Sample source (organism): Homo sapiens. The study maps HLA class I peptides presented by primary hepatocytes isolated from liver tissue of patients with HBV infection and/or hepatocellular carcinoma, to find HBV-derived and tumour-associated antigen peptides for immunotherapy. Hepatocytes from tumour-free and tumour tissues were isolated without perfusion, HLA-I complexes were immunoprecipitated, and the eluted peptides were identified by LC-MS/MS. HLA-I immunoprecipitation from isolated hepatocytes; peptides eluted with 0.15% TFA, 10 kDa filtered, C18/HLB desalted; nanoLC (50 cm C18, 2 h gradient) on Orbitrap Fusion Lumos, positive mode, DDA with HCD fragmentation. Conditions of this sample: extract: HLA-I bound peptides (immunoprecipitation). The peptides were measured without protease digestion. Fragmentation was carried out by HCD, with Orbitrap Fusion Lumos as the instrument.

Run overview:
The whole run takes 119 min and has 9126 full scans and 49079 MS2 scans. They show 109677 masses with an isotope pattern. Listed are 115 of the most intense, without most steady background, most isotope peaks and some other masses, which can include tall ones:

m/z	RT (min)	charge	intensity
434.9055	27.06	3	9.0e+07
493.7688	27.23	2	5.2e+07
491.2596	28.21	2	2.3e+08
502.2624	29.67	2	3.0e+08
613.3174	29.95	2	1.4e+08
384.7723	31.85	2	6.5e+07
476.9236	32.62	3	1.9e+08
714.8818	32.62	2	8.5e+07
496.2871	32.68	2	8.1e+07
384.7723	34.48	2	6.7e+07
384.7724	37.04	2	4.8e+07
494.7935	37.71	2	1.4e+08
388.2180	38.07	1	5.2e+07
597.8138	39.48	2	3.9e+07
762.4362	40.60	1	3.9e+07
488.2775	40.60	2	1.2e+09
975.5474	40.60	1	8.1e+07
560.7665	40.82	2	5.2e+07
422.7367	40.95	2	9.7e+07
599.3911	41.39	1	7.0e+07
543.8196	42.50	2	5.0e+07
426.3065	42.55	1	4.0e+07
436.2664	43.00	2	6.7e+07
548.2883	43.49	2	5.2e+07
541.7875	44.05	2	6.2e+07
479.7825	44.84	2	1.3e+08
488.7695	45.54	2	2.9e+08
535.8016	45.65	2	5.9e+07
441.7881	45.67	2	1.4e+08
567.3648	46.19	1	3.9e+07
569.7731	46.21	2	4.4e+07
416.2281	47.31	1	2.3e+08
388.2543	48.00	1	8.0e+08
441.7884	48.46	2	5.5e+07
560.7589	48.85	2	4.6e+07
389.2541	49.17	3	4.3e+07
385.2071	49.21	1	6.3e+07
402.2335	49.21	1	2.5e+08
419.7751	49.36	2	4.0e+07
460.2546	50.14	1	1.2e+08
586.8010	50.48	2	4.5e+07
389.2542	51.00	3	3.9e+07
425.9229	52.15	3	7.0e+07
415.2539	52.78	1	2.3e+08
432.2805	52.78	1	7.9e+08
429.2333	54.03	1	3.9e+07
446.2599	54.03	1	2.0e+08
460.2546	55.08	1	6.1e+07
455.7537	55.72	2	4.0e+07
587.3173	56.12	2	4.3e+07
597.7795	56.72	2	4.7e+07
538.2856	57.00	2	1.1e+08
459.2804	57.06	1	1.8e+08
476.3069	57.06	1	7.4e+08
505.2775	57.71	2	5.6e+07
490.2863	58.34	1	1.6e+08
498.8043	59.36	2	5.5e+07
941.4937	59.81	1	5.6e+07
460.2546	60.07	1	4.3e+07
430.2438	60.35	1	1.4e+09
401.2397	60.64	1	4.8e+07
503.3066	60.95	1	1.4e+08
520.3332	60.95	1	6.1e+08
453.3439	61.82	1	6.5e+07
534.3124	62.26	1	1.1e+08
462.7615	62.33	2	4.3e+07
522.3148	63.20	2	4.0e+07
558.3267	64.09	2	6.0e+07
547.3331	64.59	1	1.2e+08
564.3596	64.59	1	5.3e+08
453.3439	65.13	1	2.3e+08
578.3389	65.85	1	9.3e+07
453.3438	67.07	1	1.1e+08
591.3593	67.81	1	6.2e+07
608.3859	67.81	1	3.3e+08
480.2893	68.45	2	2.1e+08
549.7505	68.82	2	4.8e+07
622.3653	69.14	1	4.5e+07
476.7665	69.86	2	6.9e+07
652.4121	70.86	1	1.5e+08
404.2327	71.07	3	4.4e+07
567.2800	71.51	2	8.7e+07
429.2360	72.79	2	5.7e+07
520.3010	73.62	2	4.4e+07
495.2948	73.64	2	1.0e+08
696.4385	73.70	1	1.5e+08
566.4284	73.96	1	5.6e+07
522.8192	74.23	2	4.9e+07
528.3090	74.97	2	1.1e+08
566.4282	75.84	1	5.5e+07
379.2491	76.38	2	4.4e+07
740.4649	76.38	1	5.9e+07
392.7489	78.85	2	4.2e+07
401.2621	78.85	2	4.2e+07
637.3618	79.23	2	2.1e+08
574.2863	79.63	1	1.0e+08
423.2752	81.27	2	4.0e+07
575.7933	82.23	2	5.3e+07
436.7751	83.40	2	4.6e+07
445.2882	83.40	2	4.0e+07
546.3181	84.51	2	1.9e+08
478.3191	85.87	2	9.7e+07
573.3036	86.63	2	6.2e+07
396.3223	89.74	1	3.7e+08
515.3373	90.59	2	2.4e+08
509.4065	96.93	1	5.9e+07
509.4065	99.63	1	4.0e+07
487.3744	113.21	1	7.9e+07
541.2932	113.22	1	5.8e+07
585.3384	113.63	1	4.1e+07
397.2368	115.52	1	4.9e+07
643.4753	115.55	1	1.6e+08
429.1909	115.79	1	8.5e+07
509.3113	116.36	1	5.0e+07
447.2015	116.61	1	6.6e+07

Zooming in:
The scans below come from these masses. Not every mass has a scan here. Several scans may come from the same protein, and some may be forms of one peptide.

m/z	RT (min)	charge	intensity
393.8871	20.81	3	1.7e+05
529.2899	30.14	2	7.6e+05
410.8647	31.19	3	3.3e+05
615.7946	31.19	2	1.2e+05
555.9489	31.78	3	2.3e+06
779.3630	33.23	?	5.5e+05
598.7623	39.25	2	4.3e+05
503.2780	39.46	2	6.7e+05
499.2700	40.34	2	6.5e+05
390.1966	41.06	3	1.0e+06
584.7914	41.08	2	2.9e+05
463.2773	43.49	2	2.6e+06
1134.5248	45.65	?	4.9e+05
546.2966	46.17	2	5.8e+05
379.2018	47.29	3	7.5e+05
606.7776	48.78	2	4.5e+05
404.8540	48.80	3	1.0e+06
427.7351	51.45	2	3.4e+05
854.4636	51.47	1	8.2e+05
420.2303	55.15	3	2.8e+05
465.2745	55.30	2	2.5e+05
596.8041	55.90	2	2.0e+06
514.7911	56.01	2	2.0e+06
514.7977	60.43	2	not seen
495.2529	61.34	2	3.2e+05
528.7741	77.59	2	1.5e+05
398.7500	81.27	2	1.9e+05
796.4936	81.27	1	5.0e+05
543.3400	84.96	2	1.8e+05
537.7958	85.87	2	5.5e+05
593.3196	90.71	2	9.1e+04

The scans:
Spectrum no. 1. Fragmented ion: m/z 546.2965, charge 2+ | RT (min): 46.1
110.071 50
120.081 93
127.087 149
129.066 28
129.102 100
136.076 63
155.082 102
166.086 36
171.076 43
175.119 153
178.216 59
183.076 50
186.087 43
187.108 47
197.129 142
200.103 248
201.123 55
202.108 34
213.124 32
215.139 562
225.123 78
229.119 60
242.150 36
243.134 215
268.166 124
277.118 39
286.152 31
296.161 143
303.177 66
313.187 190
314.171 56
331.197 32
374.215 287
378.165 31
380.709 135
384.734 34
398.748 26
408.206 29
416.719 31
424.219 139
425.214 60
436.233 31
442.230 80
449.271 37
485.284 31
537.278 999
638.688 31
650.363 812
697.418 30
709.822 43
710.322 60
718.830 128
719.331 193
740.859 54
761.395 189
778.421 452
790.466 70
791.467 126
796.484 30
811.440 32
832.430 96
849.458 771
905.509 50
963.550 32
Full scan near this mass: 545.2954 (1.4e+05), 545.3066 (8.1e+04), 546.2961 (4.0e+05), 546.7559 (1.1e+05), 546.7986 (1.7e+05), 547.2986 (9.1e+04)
Suggested sequence: ELAQIYAQR - 99%
From: Omega-amidase NIT2 (NIT2, Q9NQR4)
Peak assignments: y1 = 175.119, y2 = 303.177, y3 = 374.215, y4 = 537.278, y5 = 650.363, y6 = 778.421, y7 = 849.458, b2 = 243.134, b3 = 314.171, b4 = 442.230, y2-NH3 = 286.152, y6-NH3 = 761.395, y7-NH3 = 832.430, y7-NH3(2+) = 416.719, b2-H2O = 225.123, b3-H2O = 296.161, b4-H2O = 424.219, a2 = 215.139, internal AQ = 200.103, internal QI = 242.150, internal LAQ = 313.187, Imm-Y = 136.076

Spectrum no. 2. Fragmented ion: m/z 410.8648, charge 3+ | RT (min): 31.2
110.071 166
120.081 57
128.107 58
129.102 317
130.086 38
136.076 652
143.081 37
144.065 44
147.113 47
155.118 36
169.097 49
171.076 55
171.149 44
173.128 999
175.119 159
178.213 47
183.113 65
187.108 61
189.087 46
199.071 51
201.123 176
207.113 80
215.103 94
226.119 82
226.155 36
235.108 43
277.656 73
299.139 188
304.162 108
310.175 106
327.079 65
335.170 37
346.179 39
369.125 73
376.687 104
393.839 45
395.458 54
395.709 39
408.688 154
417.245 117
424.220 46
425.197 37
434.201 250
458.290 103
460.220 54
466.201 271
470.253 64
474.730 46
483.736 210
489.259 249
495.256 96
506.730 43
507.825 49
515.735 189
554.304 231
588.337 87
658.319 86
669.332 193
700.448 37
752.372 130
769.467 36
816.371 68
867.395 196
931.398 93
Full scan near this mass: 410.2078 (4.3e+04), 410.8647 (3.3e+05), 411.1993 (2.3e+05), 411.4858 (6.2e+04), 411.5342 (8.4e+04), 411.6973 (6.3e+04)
Suggested sequence: TVVDM[Oxidation]DHIER - 99%
From: Ubiquitin-like modifier-activating enzyme 7 (UBA7, P41226)
Peak assignments: y1 = 175.119, y2 = 304.162, y3 = 417.245, y4 = 554.304, y4(2+) = 277.656, y5 = 669.332, y5(2+) = 335.170, y6 = 816.371, y6(2+) = 408.688, y7 = 931.398, y7(2+) = 466.201, y8(2+) = 515.735, b2 = 201.123, y6-CH4SO = 752.372, y6-CH4SO(2+) = 376.687, y7-CH4SO = 867.395, y7-CH4SO(2+) = 434.201, y8-CH4SO(2+) = 483.736, y8-H2O(2+) = 506.730, b2-H2O = 183.113, a2 = 173.128, internal VD-CO = 187.108, internal VD = 215.103, Imm-H = 110.071

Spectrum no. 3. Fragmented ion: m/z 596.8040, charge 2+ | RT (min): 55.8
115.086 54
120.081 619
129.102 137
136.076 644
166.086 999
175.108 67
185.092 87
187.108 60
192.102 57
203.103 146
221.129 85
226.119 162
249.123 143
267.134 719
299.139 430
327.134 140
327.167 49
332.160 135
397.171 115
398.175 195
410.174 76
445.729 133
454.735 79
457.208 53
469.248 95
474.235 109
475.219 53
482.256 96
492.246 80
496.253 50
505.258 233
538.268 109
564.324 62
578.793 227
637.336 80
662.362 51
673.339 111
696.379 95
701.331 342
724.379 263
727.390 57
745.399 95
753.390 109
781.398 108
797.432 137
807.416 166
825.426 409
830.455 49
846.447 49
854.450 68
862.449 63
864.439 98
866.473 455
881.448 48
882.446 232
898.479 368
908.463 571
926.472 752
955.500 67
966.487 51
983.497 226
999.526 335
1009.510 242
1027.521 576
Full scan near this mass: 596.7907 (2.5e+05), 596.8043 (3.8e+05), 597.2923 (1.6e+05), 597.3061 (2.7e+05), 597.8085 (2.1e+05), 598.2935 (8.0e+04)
Suggested sequence: YYIRGATTTF - 99%
From: Dermatopontin (DPT, Q07507)
Peak assignments: y1 = 166.086, y2 = 267.134, y7 = 753.390, y8 = 866.473, b2 = 327.134, b6 = 724.379, b7 = 825.426, b8 = 926.472, b9 = 1027.521, y2-H2O = 249.123, b7-H2O = 807.416, b8-H2O = 908.463, b8-H2O(2+) = 454.735, b9-H2O = 1009.510, b9-H2O(2+) = 505.258, a2 = 299.139, a6 = 696.379, a7 = 797.432, a8 = 898.479, a9 = 999.526, internal TT-CO = 175.108, internal TT-H2O = 185.092, internal TT = 203.103, Imm-F = 120.081, Imm-Y = 136.076

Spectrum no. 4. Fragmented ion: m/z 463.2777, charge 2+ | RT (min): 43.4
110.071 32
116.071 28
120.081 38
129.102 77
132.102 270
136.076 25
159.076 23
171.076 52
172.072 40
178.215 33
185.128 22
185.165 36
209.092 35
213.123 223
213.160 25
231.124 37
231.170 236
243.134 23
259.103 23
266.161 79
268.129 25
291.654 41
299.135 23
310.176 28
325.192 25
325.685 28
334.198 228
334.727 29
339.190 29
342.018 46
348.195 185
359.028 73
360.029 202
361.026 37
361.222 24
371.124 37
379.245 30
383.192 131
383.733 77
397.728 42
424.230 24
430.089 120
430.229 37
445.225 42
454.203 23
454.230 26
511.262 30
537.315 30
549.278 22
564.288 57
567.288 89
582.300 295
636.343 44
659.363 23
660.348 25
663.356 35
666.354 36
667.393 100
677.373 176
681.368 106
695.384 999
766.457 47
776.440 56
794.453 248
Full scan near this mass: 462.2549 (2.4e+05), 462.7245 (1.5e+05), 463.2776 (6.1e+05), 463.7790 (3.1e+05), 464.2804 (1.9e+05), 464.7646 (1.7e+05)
Suggested sequence: KHSASALVL - 99%
From: Short transient receptor potential channel 4-associated protein (TRPC4AP, Q8TEL6)
Peak assignments: y1 = 132.102, y2 = 231.170, b2 = 266.161, b4 = 424.230, b5 = 511.262, b6 = 582.300, b6(2+) = 291.654, b7 = 695.384, b7(2+) = 348.195, b8 = 794.453, b8(2+) = 397.728, y2-H2O = 213.160, b6-H2O = 564.288, b7-H2O = 677.373, b7-H2O(2+) = 339.190, b8-H2O = 776.440, a7 = 667.393, a8 = 766.457, internal SA = 159.076, internal AL = 185.128, Imm-H = 110.071

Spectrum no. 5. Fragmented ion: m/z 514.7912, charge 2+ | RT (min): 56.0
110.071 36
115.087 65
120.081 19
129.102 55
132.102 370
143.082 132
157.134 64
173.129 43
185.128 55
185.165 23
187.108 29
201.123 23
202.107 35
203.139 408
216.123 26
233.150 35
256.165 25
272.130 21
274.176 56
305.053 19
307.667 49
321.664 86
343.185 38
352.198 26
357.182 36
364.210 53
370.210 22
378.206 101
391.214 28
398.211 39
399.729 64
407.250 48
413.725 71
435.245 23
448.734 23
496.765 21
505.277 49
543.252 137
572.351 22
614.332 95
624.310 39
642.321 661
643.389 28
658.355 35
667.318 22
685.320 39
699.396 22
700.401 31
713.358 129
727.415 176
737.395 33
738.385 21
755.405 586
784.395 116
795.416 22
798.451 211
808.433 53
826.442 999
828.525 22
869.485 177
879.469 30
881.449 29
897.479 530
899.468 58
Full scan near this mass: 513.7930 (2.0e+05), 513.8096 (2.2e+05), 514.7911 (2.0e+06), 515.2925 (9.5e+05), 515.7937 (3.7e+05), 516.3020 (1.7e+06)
Suggested sequence: EREQVIAAL - 99%
From: UV excision repair protein RAD23 homolog B (RAD23B, P54727)
Peak assignments: y1 = 132.102, y2 = 203.139, y3 = 274.176, b4 = 543.252, b4(2+) = 272.130, b5 = 642.321, b5(2+) = 321.664, b6 = 755.405, b6(2+) = 378.206, b7 = 826.442, b7(2+) = 413.725, b8 = 897.479, y2-H2O = 185.128, y3-H2O = 256.165, b5-H2O = 624.310, b6-H2O = 737.395, b6-NH3 = 738.385, b7-H2O = 808.433, b8-H2O = 879.469, a6 = 727.415, a7 = 798.451, a8 = 869.485, internal AA-CO = 115.087, internal AA = 143.082

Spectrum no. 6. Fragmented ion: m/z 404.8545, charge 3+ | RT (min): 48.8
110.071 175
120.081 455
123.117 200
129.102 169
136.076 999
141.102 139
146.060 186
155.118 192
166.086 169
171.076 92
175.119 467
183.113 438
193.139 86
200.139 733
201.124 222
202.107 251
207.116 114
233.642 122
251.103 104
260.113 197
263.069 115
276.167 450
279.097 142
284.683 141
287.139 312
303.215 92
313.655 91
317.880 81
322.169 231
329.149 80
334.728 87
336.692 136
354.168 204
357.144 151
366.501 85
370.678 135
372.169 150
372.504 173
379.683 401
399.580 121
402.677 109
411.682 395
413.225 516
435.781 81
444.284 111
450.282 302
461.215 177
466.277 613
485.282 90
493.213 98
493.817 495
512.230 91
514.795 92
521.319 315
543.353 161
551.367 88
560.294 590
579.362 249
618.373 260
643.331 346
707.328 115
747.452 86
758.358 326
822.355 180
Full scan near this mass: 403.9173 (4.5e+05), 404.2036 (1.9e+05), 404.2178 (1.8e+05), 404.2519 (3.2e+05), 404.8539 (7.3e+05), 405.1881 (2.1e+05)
Suggested sequence: NLYDM[Oxidation]FHTR - 99%
From: Deoxynucleoside triphosphate triphosphohydrolase SAMHD1 (SAMHD1, Q9Y3Z3)
Peak assignments: y1 = 175.119, y2 = 276.167, y3 = 413.225, y3(2+) = 207.116, y4 = 560.294, y5 = 707.328, y5(2+) = 354.168, y6 = 822.355, y6(2+) = 411.682, y7(2+) = 493.213, y5-CH4SO = 643.331, y5-CH4SO(2+) = 322.169, y6-CH4SO = 758.358, y6-CH4SO(2+) = 379.683, y6-H2O(2+) = 402.677, y7-CH4SO(2+) = 461.215, a2 = 200.139, Imm-H = 110.071, Imm-F = 120.081, Imm-Y = 136.076

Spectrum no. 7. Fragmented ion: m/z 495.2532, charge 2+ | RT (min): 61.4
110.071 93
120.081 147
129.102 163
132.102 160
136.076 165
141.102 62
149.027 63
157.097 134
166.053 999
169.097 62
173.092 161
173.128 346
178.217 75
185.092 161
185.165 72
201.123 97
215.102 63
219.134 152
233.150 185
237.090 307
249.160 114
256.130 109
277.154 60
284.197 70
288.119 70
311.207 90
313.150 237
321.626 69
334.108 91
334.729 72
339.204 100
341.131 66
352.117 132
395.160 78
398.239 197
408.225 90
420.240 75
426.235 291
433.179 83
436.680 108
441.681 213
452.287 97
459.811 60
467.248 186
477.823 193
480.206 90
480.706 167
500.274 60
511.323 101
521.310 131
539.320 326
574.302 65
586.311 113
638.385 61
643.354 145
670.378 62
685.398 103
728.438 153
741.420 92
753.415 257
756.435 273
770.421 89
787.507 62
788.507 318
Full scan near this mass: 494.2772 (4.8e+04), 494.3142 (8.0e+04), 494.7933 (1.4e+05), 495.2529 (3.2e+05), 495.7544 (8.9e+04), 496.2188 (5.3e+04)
Suggested sequence: SPAGILVDAM[Oxidation] - 99%
From: Signal transducer and activator of transcription 5A (STAT5A, P42229)
Peak assignments: y1 = 166.053, y2 = 237.090, y3 = 352.117, b2 = 185.092, b3 = 256.130, b4 = 313.150, b5 = 426.235, b6 = 539.320, b7 = 638.385, b8 = 753.415, y2-CH4SO = 173.092, y3-CH4SO = 288.119, y3-H2O = 334.108, y4-H2O = 433.179, y5-CH4SO = 500.274, y7-CH4SO = 670.378, b5-H2O = 408.225, b6-H2O = 521.310, a2 = 157.097, a5 = 398.239, a6 = 511.323, internal GIL = 284.197, internal PAGI = 339.204, internal PAGIL = 452.287

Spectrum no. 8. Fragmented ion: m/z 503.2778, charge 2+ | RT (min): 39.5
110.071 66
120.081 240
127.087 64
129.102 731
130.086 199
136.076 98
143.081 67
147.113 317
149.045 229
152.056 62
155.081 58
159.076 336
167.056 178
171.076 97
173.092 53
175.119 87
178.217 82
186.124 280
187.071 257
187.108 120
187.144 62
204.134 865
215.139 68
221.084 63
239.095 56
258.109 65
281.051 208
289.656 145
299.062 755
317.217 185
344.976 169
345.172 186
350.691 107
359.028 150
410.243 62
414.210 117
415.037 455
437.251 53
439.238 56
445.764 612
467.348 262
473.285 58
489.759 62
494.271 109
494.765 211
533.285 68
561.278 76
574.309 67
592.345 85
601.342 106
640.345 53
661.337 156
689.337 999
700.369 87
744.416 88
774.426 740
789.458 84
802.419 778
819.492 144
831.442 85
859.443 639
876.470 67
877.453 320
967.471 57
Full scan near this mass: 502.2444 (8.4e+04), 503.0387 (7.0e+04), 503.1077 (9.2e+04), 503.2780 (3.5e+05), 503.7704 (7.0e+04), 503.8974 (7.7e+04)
Suggested sequence: DAARFQIGK - 99%
From: Probable ATP-dependent RNA helicase DDX52 (DDX52, Q9Y2R4)
Peak assignments: y1 = 147.113, y2 = 204.134, y3 = 317.217, y5 = 592.345, y7(2+) = 410.243, y8(2+) = 445.764, b2 = 187.071, b3 = 258.109, b4 = 414.210, b5 = 561.278, b6 = 689.337, b6(2+) = 345.172, b7 = 802.419, b8 = 859.443, y1-H2O = 129.102, y1-NH3 = 130.086, y2-H2O = 186.124, y2-NH3 = 187.108, y8-NH3(2+) = 437.251, a2 = 159.076, a5 = 533.285, a6 = 661.337, a7 = 774.426, a8 = 831.442, p-H2O(2+) = 494.271, p-NH3(2+) = 494.765, internal AA = 143.081, Imm-F = 120.081

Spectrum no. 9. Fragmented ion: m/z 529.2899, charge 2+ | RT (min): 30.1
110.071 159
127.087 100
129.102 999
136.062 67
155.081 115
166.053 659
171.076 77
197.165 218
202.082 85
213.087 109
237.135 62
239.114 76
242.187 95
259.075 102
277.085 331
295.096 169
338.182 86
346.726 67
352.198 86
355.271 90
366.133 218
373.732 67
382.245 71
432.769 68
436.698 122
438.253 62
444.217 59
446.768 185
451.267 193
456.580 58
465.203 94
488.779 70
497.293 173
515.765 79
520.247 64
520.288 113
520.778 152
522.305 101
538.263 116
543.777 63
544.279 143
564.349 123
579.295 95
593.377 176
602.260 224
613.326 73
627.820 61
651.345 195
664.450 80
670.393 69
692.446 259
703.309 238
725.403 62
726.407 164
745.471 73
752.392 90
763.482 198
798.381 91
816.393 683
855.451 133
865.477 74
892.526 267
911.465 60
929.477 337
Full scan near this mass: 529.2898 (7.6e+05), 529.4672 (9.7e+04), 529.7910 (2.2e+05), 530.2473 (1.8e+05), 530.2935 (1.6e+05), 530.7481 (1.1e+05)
Suggested sequence: KILTHVAEM[Oxidation] - 99%
From: SUN domain-containing protein 2 (SUN2, Q9UH99)
Peak assignments: y1 = 166.053, y2 = 295.096, y3 = 366.133, y4 = 465.203, y5 = 602.260, y6 = 703.309, y7 = 816.393, y8 = 929.477, b2 = 242.187, b3 = 355.271, b5 = 593.377, b6 = 692.446, b6(2+) = 346.726, b7 = 763.482, b7(2+) = 382.245, b8 = 892.526, b8(2+) = 446.768, y2-H2O = 277.085, y5-CH4SO = 538.263, y7-CH4SO = 752.392, y7-H2O = 798.381, y8-CH4SO = 865.477, y8-H2O = 911.465, b7-H2O = 745.471, b7-NH3(2+) = 373.732, b8-NH3(2+) = 438.253, a6 = 664.450, p-CH4SO(2+) = 497.293, p-H2O(2+) = 520.288, p-NH3(2+) = 520.778, internal HV = 237.135, internal TH = 239.114, internal THV = 338.182, internal LTH = 352.198, internal LTHV = 451.267, Imm-H = 110.071

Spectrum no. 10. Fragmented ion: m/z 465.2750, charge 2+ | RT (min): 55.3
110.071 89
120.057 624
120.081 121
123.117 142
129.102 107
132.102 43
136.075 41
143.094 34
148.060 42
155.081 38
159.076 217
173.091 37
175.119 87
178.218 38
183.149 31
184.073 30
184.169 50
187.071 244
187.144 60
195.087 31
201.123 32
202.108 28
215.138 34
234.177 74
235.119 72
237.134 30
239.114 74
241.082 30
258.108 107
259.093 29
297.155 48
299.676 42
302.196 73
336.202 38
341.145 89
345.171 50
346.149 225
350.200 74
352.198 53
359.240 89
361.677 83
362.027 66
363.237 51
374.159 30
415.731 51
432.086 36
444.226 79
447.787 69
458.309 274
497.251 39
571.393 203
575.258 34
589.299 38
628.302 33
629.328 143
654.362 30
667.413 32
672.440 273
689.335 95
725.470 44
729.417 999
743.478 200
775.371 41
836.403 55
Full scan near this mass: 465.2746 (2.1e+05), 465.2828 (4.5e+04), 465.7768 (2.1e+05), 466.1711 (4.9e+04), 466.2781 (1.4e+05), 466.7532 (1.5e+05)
Suggested sequence: DAATIVALR - 99%
From: Nucleus accumbens-associated protein 2 (NACC2, Q96BF6)
Peak assignments: y1 = 175.119, y3 = 359.240, y4 = 458.309, y5 = 571.393, y6 = 672.440, y7 = 743.478, b2 = 187.071, b3 = 258.108, y7-H2O = 725.470, y7-H2O(2+) = 363.237, b4-H2O = 341.145, a2 = 159.076

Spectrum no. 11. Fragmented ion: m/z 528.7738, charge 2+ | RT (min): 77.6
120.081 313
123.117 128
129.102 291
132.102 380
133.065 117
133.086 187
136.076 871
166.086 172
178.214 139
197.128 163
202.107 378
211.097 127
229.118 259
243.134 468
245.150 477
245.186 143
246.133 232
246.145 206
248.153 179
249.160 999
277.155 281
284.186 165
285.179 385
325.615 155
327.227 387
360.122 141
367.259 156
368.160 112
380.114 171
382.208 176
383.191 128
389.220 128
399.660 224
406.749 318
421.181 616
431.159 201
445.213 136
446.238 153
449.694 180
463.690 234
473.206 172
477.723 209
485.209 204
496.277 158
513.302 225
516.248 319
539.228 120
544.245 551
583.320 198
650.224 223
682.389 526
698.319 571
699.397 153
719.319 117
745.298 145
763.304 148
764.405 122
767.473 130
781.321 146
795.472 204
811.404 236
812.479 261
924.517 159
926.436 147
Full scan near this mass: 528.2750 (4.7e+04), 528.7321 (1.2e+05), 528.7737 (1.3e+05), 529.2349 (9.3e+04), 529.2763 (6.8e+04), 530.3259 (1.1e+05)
Suggested sequence: APM[Oxidation]DIPGLNL - 99%
From: V-type proton ATPase subunit C 1 (ATP6V1C1, P21283)
Peak assignments: y1 = 132.102, y2 = 246.145, y5 = 513.302, b4 = 431.159, b5 = 544.245, b7 = 698.319, b8 = 811.404, y2-NH3 = 229.118, y5-NH3 = 496.277, a5 = 516.248

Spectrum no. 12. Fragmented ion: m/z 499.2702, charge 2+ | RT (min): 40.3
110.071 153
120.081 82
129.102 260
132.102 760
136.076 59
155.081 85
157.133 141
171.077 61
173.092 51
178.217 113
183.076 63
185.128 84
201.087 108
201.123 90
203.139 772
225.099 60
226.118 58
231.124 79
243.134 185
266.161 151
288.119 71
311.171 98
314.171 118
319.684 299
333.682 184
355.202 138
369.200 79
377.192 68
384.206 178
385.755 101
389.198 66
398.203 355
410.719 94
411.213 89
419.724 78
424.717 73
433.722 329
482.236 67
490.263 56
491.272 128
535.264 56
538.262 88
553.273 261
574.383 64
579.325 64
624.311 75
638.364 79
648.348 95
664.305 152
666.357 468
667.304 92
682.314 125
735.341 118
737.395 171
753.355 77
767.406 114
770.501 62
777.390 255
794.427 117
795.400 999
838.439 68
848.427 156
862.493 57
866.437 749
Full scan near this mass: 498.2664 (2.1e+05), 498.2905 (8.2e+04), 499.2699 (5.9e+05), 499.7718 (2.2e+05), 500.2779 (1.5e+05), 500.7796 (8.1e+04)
Suggested sequence: KHSEALEAL - 99%
From: FERM, ARHGEF and pleckstrin domain-containing protein 1 (FARP1, Q9Y4F1)
Peak assignments: y1 = 132.102, y2 = 203.139, b2 = 266.161, b4 = 482.236, b5 = 553.273, b6 = 666.357, b6(2+) = 333.682, b7 = 795.400, b7(2+) = 398.203, b8 = 866.437, b8(2+) = 433.722, y2-H2O = 185.128, y3-H2O = 314.171, b5-H2O = 535.264, b6-H2O = 648.348, b7-H2O = 777.390, b7-H2O(2+) = 389.198, b8-H2O = 848.427, b8-H2O(2+) = 424.717, a6 = 638.364, a7 = 767.406, a8 = 838.439, p-H2O(2+) = 490.263, internal EA-CO = 173.092, internal EA-H2O = 183.076, internal EA = 201.087, internal HS = 225.099, internal LE = 243.134, internal SEA = 288.119, Imm-H = 110.071

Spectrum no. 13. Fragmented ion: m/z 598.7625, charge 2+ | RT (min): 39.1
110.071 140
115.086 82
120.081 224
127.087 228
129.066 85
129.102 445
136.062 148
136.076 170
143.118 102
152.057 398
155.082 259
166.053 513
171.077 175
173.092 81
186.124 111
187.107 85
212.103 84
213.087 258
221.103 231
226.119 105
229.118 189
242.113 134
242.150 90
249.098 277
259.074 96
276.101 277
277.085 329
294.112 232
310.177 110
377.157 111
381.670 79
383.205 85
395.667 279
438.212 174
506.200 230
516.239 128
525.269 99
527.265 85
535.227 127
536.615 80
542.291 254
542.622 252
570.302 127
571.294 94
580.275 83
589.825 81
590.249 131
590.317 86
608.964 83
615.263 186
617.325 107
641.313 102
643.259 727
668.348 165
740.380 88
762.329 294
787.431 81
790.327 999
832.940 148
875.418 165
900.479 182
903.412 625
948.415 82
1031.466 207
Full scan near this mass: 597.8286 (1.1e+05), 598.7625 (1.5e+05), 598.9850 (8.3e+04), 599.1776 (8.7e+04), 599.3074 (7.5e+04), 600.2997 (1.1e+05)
Suggested sequence: [Gln->pyro-Glu]-QHQEHFIQM[Oxidation] - 99%
From: UV excision repair protein RAD23 homolog B (RAD23B, P54727)
Peak assignments: y1 = 166.053, y2 = 294.112, b2 = 249.098, b3 = 377.157, b4 = 506.200, b5 = 643.259, b6 = 790.327, b6(2+) = 395.667, b7 = 903.412, b8 = 1031.466, b8(2+) = 516.239, y2-H2O = 276.101, y2-NH3 = 277.085, a2 = 221.103, a5 = 615.263, a6 = 762.329, a7 = 875.418, p-NH3(2+) = 590.249, internal IQ = 242.150, internal EHFI = 527.265, Imm-H = 110.071, Imm-F = 120.081

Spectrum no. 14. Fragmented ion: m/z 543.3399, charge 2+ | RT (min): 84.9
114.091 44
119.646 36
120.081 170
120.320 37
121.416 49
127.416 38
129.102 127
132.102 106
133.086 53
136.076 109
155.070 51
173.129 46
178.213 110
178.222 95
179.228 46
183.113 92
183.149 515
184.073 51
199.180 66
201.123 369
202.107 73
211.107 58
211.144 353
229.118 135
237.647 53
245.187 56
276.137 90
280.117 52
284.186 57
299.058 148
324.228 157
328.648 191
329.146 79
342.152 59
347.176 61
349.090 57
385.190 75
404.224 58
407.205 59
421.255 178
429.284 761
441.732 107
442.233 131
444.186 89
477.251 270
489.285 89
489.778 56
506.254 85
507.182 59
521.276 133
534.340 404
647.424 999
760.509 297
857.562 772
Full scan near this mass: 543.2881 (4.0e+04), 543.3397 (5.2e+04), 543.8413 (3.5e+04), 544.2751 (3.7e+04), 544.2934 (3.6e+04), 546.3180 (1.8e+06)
Suggested sequence: EVPIIIVFR - 99%
From: DNA-directed RNA polymerase II subunit RPB2 (POLR2B, P30876)
Peak assignments: y3 = 421.255, y4 = 534.340, y5 = 647.424, y6 = 760.509, y7 = 857.562, y7(2+) = 429.284, b2 = 229.118, b2-H2O = 211.107, a2 = 201.123, internal PI-CO = 183.149, internal PI = 211.144, internal PII = 324.228, Imm-F = 120.081

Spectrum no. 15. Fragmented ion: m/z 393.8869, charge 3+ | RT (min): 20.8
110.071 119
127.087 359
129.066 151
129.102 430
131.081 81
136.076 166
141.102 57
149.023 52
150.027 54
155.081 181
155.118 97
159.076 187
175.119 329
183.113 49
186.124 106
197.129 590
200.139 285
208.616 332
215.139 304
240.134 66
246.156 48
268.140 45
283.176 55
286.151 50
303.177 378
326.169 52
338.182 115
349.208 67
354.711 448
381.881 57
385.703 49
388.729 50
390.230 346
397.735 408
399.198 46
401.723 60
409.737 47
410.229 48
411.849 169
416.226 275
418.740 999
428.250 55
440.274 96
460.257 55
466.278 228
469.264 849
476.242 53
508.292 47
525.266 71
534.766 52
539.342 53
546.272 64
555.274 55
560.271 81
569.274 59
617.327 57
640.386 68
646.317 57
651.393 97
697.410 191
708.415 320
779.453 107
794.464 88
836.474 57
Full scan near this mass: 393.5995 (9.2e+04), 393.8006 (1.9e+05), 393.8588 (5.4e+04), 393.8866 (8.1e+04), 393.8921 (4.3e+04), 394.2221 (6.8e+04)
Suggested sequence: EITGAGGKKYR - 99%
From: Deoxynucleoside triphosphate triphosphohydrolase SAMHD1 (SAMHD1, Q9Y3Z3)
Peak assignments: y1 = 175.119, y2 = 338.182, y3 = 466.278, y5 = 651.393, y6 = 708.415, y6(2+) = 354.711, y7 = 779.453, y7(2+) = 390.230, y8 = 836.474, y8(2+) = 418.740, y9(2+) = 469.264, y8-NH3(2+) = 410.229, y9-H2O(2+) = 460.257, b3-H2O = 326.169, a2 = 215.139, internal GA = 129.066, internal TG-CO = 131.081, internal TG = 159.076, internal GK = 186.124, Imm-Y = 136.076

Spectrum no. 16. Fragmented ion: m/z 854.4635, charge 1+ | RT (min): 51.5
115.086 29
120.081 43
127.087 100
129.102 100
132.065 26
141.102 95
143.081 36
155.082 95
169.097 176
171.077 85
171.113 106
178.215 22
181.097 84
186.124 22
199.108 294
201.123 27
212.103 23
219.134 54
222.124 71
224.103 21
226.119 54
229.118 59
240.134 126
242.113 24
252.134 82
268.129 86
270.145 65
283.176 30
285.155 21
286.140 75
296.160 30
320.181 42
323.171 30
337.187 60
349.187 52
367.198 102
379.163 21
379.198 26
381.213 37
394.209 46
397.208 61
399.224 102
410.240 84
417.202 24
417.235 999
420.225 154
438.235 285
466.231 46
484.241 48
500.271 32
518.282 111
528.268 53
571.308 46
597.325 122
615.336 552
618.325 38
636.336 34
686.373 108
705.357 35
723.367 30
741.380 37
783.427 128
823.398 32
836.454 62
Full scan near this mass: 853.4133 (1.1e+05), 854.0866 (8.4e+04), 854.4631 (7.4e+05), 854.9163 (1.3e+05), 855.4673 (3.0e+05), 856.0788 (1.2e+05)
Suggested sequence: APAPTPTSL - 99%
From: Na(+)/H(+) exchange regulatory cofactor NHE-RF3 (PDZK1, Q5T2W1) (or a close relative)
Peak assignments: y2 = 219.134, y3 = 320.181, y4 = 417.235, y5 = 518.282, y6 = 615.336, y7 = 686.373, y8 = 783.427, b2 = 169.097, b3 = 240.134, b4 = 337.187, b5 = 438.235, b7 = 636.336, b8 = 723.367, y2-H2O = 201.123, y4-H2O = 399.224, y5-H2O = 500.271, y6-H2O = 597.325, b5-H2O = 420.225, b7-H2O = 618.325, b8-H2O = 705.357, a2 = 141.102, a5 = 410.240, p-H2O = 836.454, internal PT-CO = 171.113, internal PT-H2O = 181.097, internal PT = 199.108, internal APT-H2O = 252.134, internal PTS-H2O = 268.129, internal APT = 270.145, internal PTS = 286.140, internal PTP = 296.160, internal PAPT = 367.198, internal PTPT = 397.208, internal PTPTS = 484.241

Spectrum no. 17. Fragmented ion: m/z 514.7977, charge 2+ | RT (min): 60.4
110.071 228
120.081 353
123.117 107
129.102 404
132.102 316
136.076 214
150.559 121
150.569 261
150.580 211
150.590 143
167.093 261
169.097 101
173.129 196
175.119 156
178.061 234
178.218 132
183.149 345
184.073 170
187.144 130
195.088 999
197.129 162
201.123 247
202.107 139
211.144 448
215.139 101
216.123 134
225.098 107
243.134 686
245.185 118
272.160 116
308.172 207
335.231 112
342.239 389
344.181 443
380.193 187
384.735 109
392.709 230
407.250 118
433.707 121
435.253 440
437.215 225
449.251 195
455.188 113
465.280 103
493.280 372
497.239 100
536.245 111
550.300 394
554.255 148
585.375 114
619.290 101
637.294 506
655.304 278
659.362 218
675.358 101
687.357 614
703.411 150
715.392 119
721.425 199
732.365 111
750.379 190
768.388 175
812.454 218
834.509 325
Suggested sequence: GHIELHPLL - 99%
From: Deoxynucleoside triphosphate triphosphohydrolase SAMHD1 (SAMHD1, Q9Y3Z3)
Peak assignments: y1 = 132.102, y2 = 245.185, y3 = 342.239, y6 = 721.425, y7 = 834.509, b2 = 195.088, b3 = 308.172, b4 = 437.215, b5 = 550.300, b6 = 687.357, b6(2+) = 344.181, b7(2+) = 392.709, b8(2+) = 449.251, y6-H2O = 703.411, a2 = 167.093, a6 = 659.362, internal HIE = 380.193, internal HIEL = 493.280, Imm-H = 110.071

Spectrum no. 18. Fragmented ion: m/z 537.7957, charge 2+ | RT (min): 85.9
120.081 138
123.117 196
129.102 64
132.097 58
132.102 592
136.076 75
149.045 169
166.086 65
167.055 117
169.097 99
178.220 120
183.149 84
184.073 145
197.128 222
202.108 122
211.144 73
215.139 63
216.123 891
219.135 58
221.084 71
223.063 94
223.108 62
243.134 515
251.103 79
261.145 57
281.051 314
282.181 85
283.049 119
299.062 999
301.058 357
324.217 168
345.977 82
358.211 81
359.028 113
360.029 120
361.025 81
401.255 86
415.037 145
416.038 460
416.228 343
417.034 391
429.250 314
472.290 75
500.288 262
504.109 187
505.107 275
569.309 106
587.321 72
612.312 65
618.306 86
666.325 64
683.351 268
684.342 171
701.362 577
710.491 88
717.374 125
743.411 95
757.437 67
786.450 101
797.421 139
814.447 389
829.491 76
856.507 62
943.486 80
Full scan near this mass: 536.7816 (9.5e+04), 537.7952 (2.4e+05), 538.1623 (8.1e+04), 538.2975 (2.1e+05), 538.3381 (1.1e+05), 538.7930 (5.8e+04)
Suggested sequence: APIFASNLEL - 99%
From: Ubiquitin-like modifier-activating enzyme 7 (UBA7, P41226)
Peak assignments: y1 = 132.102, y2 = 261.145, b2 = 169.097, b3 = 282.181, b4 = 429.250, b5 = 500.288, b6 = 587.321, b7 = 701.362, b8 = 814.447, b9 = 943.486, y2-H2O = 243.134, b6-H2O = 569.309, b7-H2O = 683.351, b7-NH3 = 684.342, b8-NH3 = 797.421, a4 = 401.255, a5 = 472.290, a8 = 786.450, internal PIF = 358.211, Imm-F = 120.081

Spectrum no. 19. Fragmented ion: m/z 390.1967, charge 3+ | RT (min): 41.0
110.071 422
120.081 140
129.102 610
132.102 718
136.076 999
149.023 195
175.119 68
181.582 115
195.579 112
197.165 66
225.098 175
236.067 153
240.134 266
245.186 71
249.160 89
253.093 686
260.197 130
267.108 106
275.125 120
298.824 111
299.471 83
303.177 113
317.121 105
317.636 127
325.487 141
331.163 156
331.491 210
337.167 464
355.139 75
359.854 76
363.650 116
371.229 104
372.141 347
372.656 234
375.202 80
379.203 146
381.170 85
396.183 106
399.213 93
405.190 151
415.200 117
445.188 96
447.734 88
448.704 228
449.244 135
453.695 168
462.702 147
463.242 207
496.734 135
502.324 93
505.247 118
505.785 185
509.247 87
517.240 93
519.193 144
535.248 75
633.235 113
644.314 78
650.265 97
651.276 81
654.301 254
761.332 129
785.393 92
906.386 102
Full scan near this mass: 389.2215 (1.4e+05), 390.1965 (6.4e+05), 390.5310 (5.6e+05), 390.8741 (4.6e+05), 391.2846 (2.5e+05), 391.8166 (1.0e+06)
Suggested sequence: DHHENKYLL - 99%
From: Short transient receptor potential channel 4-associated protein (TRPC4AP, Q8TEL6)
Peak assignments: y1 = 132.102, y2 = 245.186, b2 = 253.093, b3(2+) = 195.579, b4 = 519.193, b5 = 633.235, b5(2+) = 317.121, b6 = 761.332, b6(2+) = 381.170, b7(2+) = 462.702, b3-H2O = 372.141, b6-NH3(2+) = 372.656, b7-H2O = 906.386, b7-H2O(2+) = 453.695, a2 = 225.098, internal HE = 267.108, internal HH = 275.125, internal HENK = 509.247, internal ENKY = 535.248, Imm-H = 110.071, Imm-Y = 136.076

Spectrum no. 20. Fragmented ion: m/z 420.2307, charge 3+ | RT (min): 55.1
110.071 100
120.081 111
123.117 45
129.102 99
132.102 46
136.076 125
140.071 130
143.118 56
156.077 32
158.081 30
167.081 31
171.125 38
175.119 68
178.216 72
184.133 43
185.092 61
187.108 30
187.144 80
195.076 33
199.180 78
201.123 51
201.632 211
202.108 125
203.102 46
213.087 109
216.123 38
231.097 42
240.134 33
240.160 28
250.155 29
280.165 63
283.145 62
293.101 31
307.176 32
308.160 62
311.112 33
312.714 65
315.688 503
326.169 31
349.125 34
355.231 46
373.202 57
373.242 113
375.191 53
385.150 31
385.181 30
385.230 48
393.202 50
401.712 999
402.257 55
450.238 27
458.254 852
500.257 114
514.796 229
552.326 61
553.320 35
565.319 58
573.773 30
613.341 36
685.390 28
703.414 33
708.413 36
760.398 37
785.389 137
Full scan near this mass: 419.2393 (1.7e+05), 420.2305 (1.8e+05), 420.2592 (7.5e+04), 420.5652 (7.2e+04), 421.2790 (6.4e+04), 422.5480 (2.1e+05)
Suggested sequence: ETILGDIDRAR - 99%
From: Crooked neck-like protein 1 (CRNKL1, Q9BZJ0)
Peak assignments: y1 = 175.119, y3 = 402.257, y3(2+) = 201.632, y5(2+) = 315.688, y6(2+) = 373.202, y7(2+) = 401.712, y8(2+) = 458.254, y9(2+) = 514.796, y10(2+) = 565.319, b2 = 231.097, y3-NH3 = 385.230, y4-NH3 = 500.257, y5-NH3 = 613.341, y5-NH3(2+) = 307.176, y7-NH3 = 785.389, y7-NH3(2+) = 393.202, b2-H2O = 213.087, b3-H2O = 326.169, a2 = 203.102

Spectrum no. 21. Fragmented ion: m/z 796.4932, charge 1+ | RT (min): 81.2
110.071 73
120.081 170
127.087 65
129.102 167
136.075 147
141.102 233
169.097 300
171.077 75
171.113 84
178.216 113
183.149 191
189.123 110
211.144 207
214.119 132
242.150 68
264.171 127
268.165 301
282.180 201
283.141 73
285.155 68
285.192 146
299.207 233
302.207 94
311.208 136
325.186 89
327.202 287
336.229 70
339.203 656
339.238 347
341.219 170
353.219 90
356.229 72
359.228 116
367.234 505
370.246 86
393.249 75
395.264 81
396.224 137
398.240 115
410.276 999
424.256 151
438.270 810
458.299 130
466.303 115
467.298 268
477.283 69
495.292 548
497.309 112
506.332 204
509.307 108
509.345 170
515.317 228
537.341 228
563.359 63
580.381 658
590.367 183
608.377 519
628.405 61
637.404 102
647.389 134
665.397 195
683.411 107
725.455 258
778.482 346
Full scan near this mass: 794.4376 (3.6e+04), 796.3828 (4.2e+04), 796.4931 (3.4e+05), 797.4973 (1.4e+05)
Suggested sequence: APLGVGLGL - 99%
From: Growth hormone-inducible transmembrane protein (GHITM, Q9H3K2)
Peak assignments: y2 = 189.123, y3 = 302.207, y4 = 359.228, y5 = 458.299, y6 = 515.317, y7 = 628.405, y8 = 725.455, b2 = 169.097, b3 = 282.180, b4 = 339.203, b5 = 438.270, b6 = 495.292, b7 = 608.377, b8 = 665.397, y2-H2O = 171.113, y4-H2O = 341.219, b6-H2O = 477.283, b7-H2O = 590.367, b8-H2O = 647.389, a2 = 141.102, a4 = 311.208, a5 = 410.276, a6 = 467.298, a7 = 580.381, a8 = 637.404, p-H2O = 778.482, internal GVG = 214.119, internal PLG = 268.165, internal LGVG = 327.202, internal PLGV = 367.234, internal PLGVG = 424.256, internal PLGVGL = 537.341

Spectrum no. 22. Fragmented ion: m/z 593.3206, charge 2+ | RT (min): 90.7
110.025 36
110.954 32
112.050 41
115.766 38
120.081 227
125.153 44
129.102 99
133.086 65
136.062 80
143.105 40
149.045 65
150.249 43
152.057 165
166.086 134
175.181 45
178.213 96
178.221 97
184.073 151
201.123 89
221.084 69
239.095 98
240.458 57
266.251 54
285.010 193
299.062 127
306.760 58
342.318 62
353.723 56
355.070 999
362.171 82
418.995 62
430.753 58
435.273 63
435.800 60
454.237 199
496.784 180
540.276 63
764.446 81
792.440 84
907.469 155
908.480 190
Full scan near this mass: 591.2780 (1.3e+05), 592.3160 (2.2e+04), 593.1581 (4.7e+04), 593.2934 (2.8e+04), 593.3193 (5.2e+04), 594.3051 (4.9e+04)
Suggested sequence: not identified

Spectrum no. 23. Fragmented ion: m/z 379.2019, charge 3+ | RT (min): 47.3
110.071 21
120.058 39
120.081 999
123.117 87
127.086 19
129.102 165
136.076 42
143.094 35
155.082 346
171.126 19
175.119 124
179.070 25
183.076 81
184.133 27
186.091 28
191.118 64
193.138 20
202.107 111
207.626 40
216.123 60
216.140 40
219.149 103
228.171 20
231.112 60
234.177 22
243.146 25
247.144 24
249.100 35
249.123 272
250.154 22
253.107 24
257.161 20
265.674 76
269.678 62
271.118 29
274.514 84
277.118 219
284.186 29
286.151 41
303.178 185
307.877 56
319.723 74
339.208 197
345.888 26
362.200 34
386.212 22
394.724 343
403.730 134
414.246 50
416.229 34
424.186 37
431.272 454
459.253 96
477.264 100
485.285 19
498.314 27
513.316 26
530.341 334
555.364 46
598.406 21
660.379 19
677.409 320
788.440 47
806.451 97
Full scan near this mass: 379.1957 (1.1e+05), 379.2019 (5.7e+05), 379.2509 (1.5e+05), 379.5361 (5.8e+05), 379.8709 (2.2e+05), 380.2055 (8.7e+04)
Suggested sequence: none found

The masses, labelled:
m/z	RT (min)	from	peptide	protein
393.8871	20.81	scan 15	EITGAGGKKYR	SAMHD1
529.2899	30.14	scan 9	KILTHVAEM[Oxidation]	SUN2
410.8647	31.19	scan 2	TVVDM[Oxidation]DHIER	UBA7
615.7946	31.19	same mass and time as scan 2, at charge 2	TVVDM[Oxidation]DHIER	UBA7
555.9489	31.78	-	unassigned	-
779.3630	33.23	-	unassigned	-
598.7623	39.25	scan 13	[Gln->pyro-Glu]-QHQEHFIQM[Oxidation]	RAD23B
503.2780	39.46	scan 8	DAARFQIGK	DDX52
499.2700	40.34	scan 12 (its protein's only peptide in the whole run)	KHSEALEAL	FARP1 (rests on one peptide)
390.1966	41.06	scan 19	DHHENKYLL	TRPC4AP
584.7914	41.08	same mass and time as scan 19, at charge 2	DHHENKYLL	TRPC4AP
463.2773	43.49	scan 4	KHSASALVL	TRPC4AP
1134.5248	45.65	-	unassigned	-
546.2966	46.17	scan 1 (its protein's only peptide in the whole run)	ELAQIYAQR	NIT2 (rests on one peptide)
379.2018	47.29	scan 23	unassigned	-
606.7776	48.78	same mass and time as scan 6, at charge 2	NLYDM[Oxidation]FHTR	SAMHD1
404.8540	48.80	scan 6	NLYDM[Oxidation]FHTR	SAMHD1
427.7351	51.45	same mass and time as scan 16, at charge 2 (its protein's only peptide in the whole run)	APAPTPTSL	PDZK1 (or a close relative) (rests on one peptide)
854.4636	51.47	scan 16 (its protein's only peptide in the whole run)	APAPTPTSL	PDZK1 (or a close relative) (rests on one peptide)
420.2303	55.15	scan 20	ETILGDIDRAR	CRNKL1
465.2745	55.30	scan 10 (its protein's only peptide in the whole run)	DAATIVALR	NACC2 (rests on one peptide)
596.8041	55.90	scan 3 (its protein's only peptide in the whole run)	YYIRGATTTF	DPT (rests on one peptide)
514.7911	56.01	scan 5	EREQVIAAL	RAD23B
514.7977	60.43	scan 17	GHIELHPLL	SAMHD1
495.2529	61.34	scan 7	SPAGILVDAM[Oxidation]	STAT5A
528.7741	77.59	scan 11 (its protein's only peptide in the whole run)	APM[Oxidation]DIPGLNL	ATP6V1C1 (rests on one peptide)
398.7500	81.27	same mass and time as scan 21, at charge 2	APLGVGLGL	GHITM
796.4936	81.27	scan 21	APLGVGLGL	GHITM
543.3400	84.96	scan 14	EVPIIIVFR	POLR2B
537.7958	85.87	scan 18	APIFASNLEL	UBA7
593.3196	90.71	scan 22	unassigned	-

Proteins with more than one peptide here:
- Scans 2 and 18: 2 peptides of Ubiquitin-like modifier-activating enzyme 7 (UBA7, P41226). These scans cover residues 465-474 and 766-775 of its 1012 residues.
- Scans 4 and 19: 2 peptides of Short transient receptor potential channel 4-associated protein (TRPC4AP, Q8TEL6). These scans cover residues 431-439 and 467-475 of its 797 residues.
- Scans 5 and 13: 2 peptides of UV excision repair protein RAD23 homolog B (RAD23B, P54727). These scans cover residues 203-211 and 319-327 of its 409 residues.
- Scans 6, 15 and 17: 3 peptides of Deoxynucleoside triphosphate triphosphohydrolase SAMHD1 (SAMHD1, Q9Y3Z3). These scans cover residues 124-132, 358-366 and 398-408 of its 626 residues.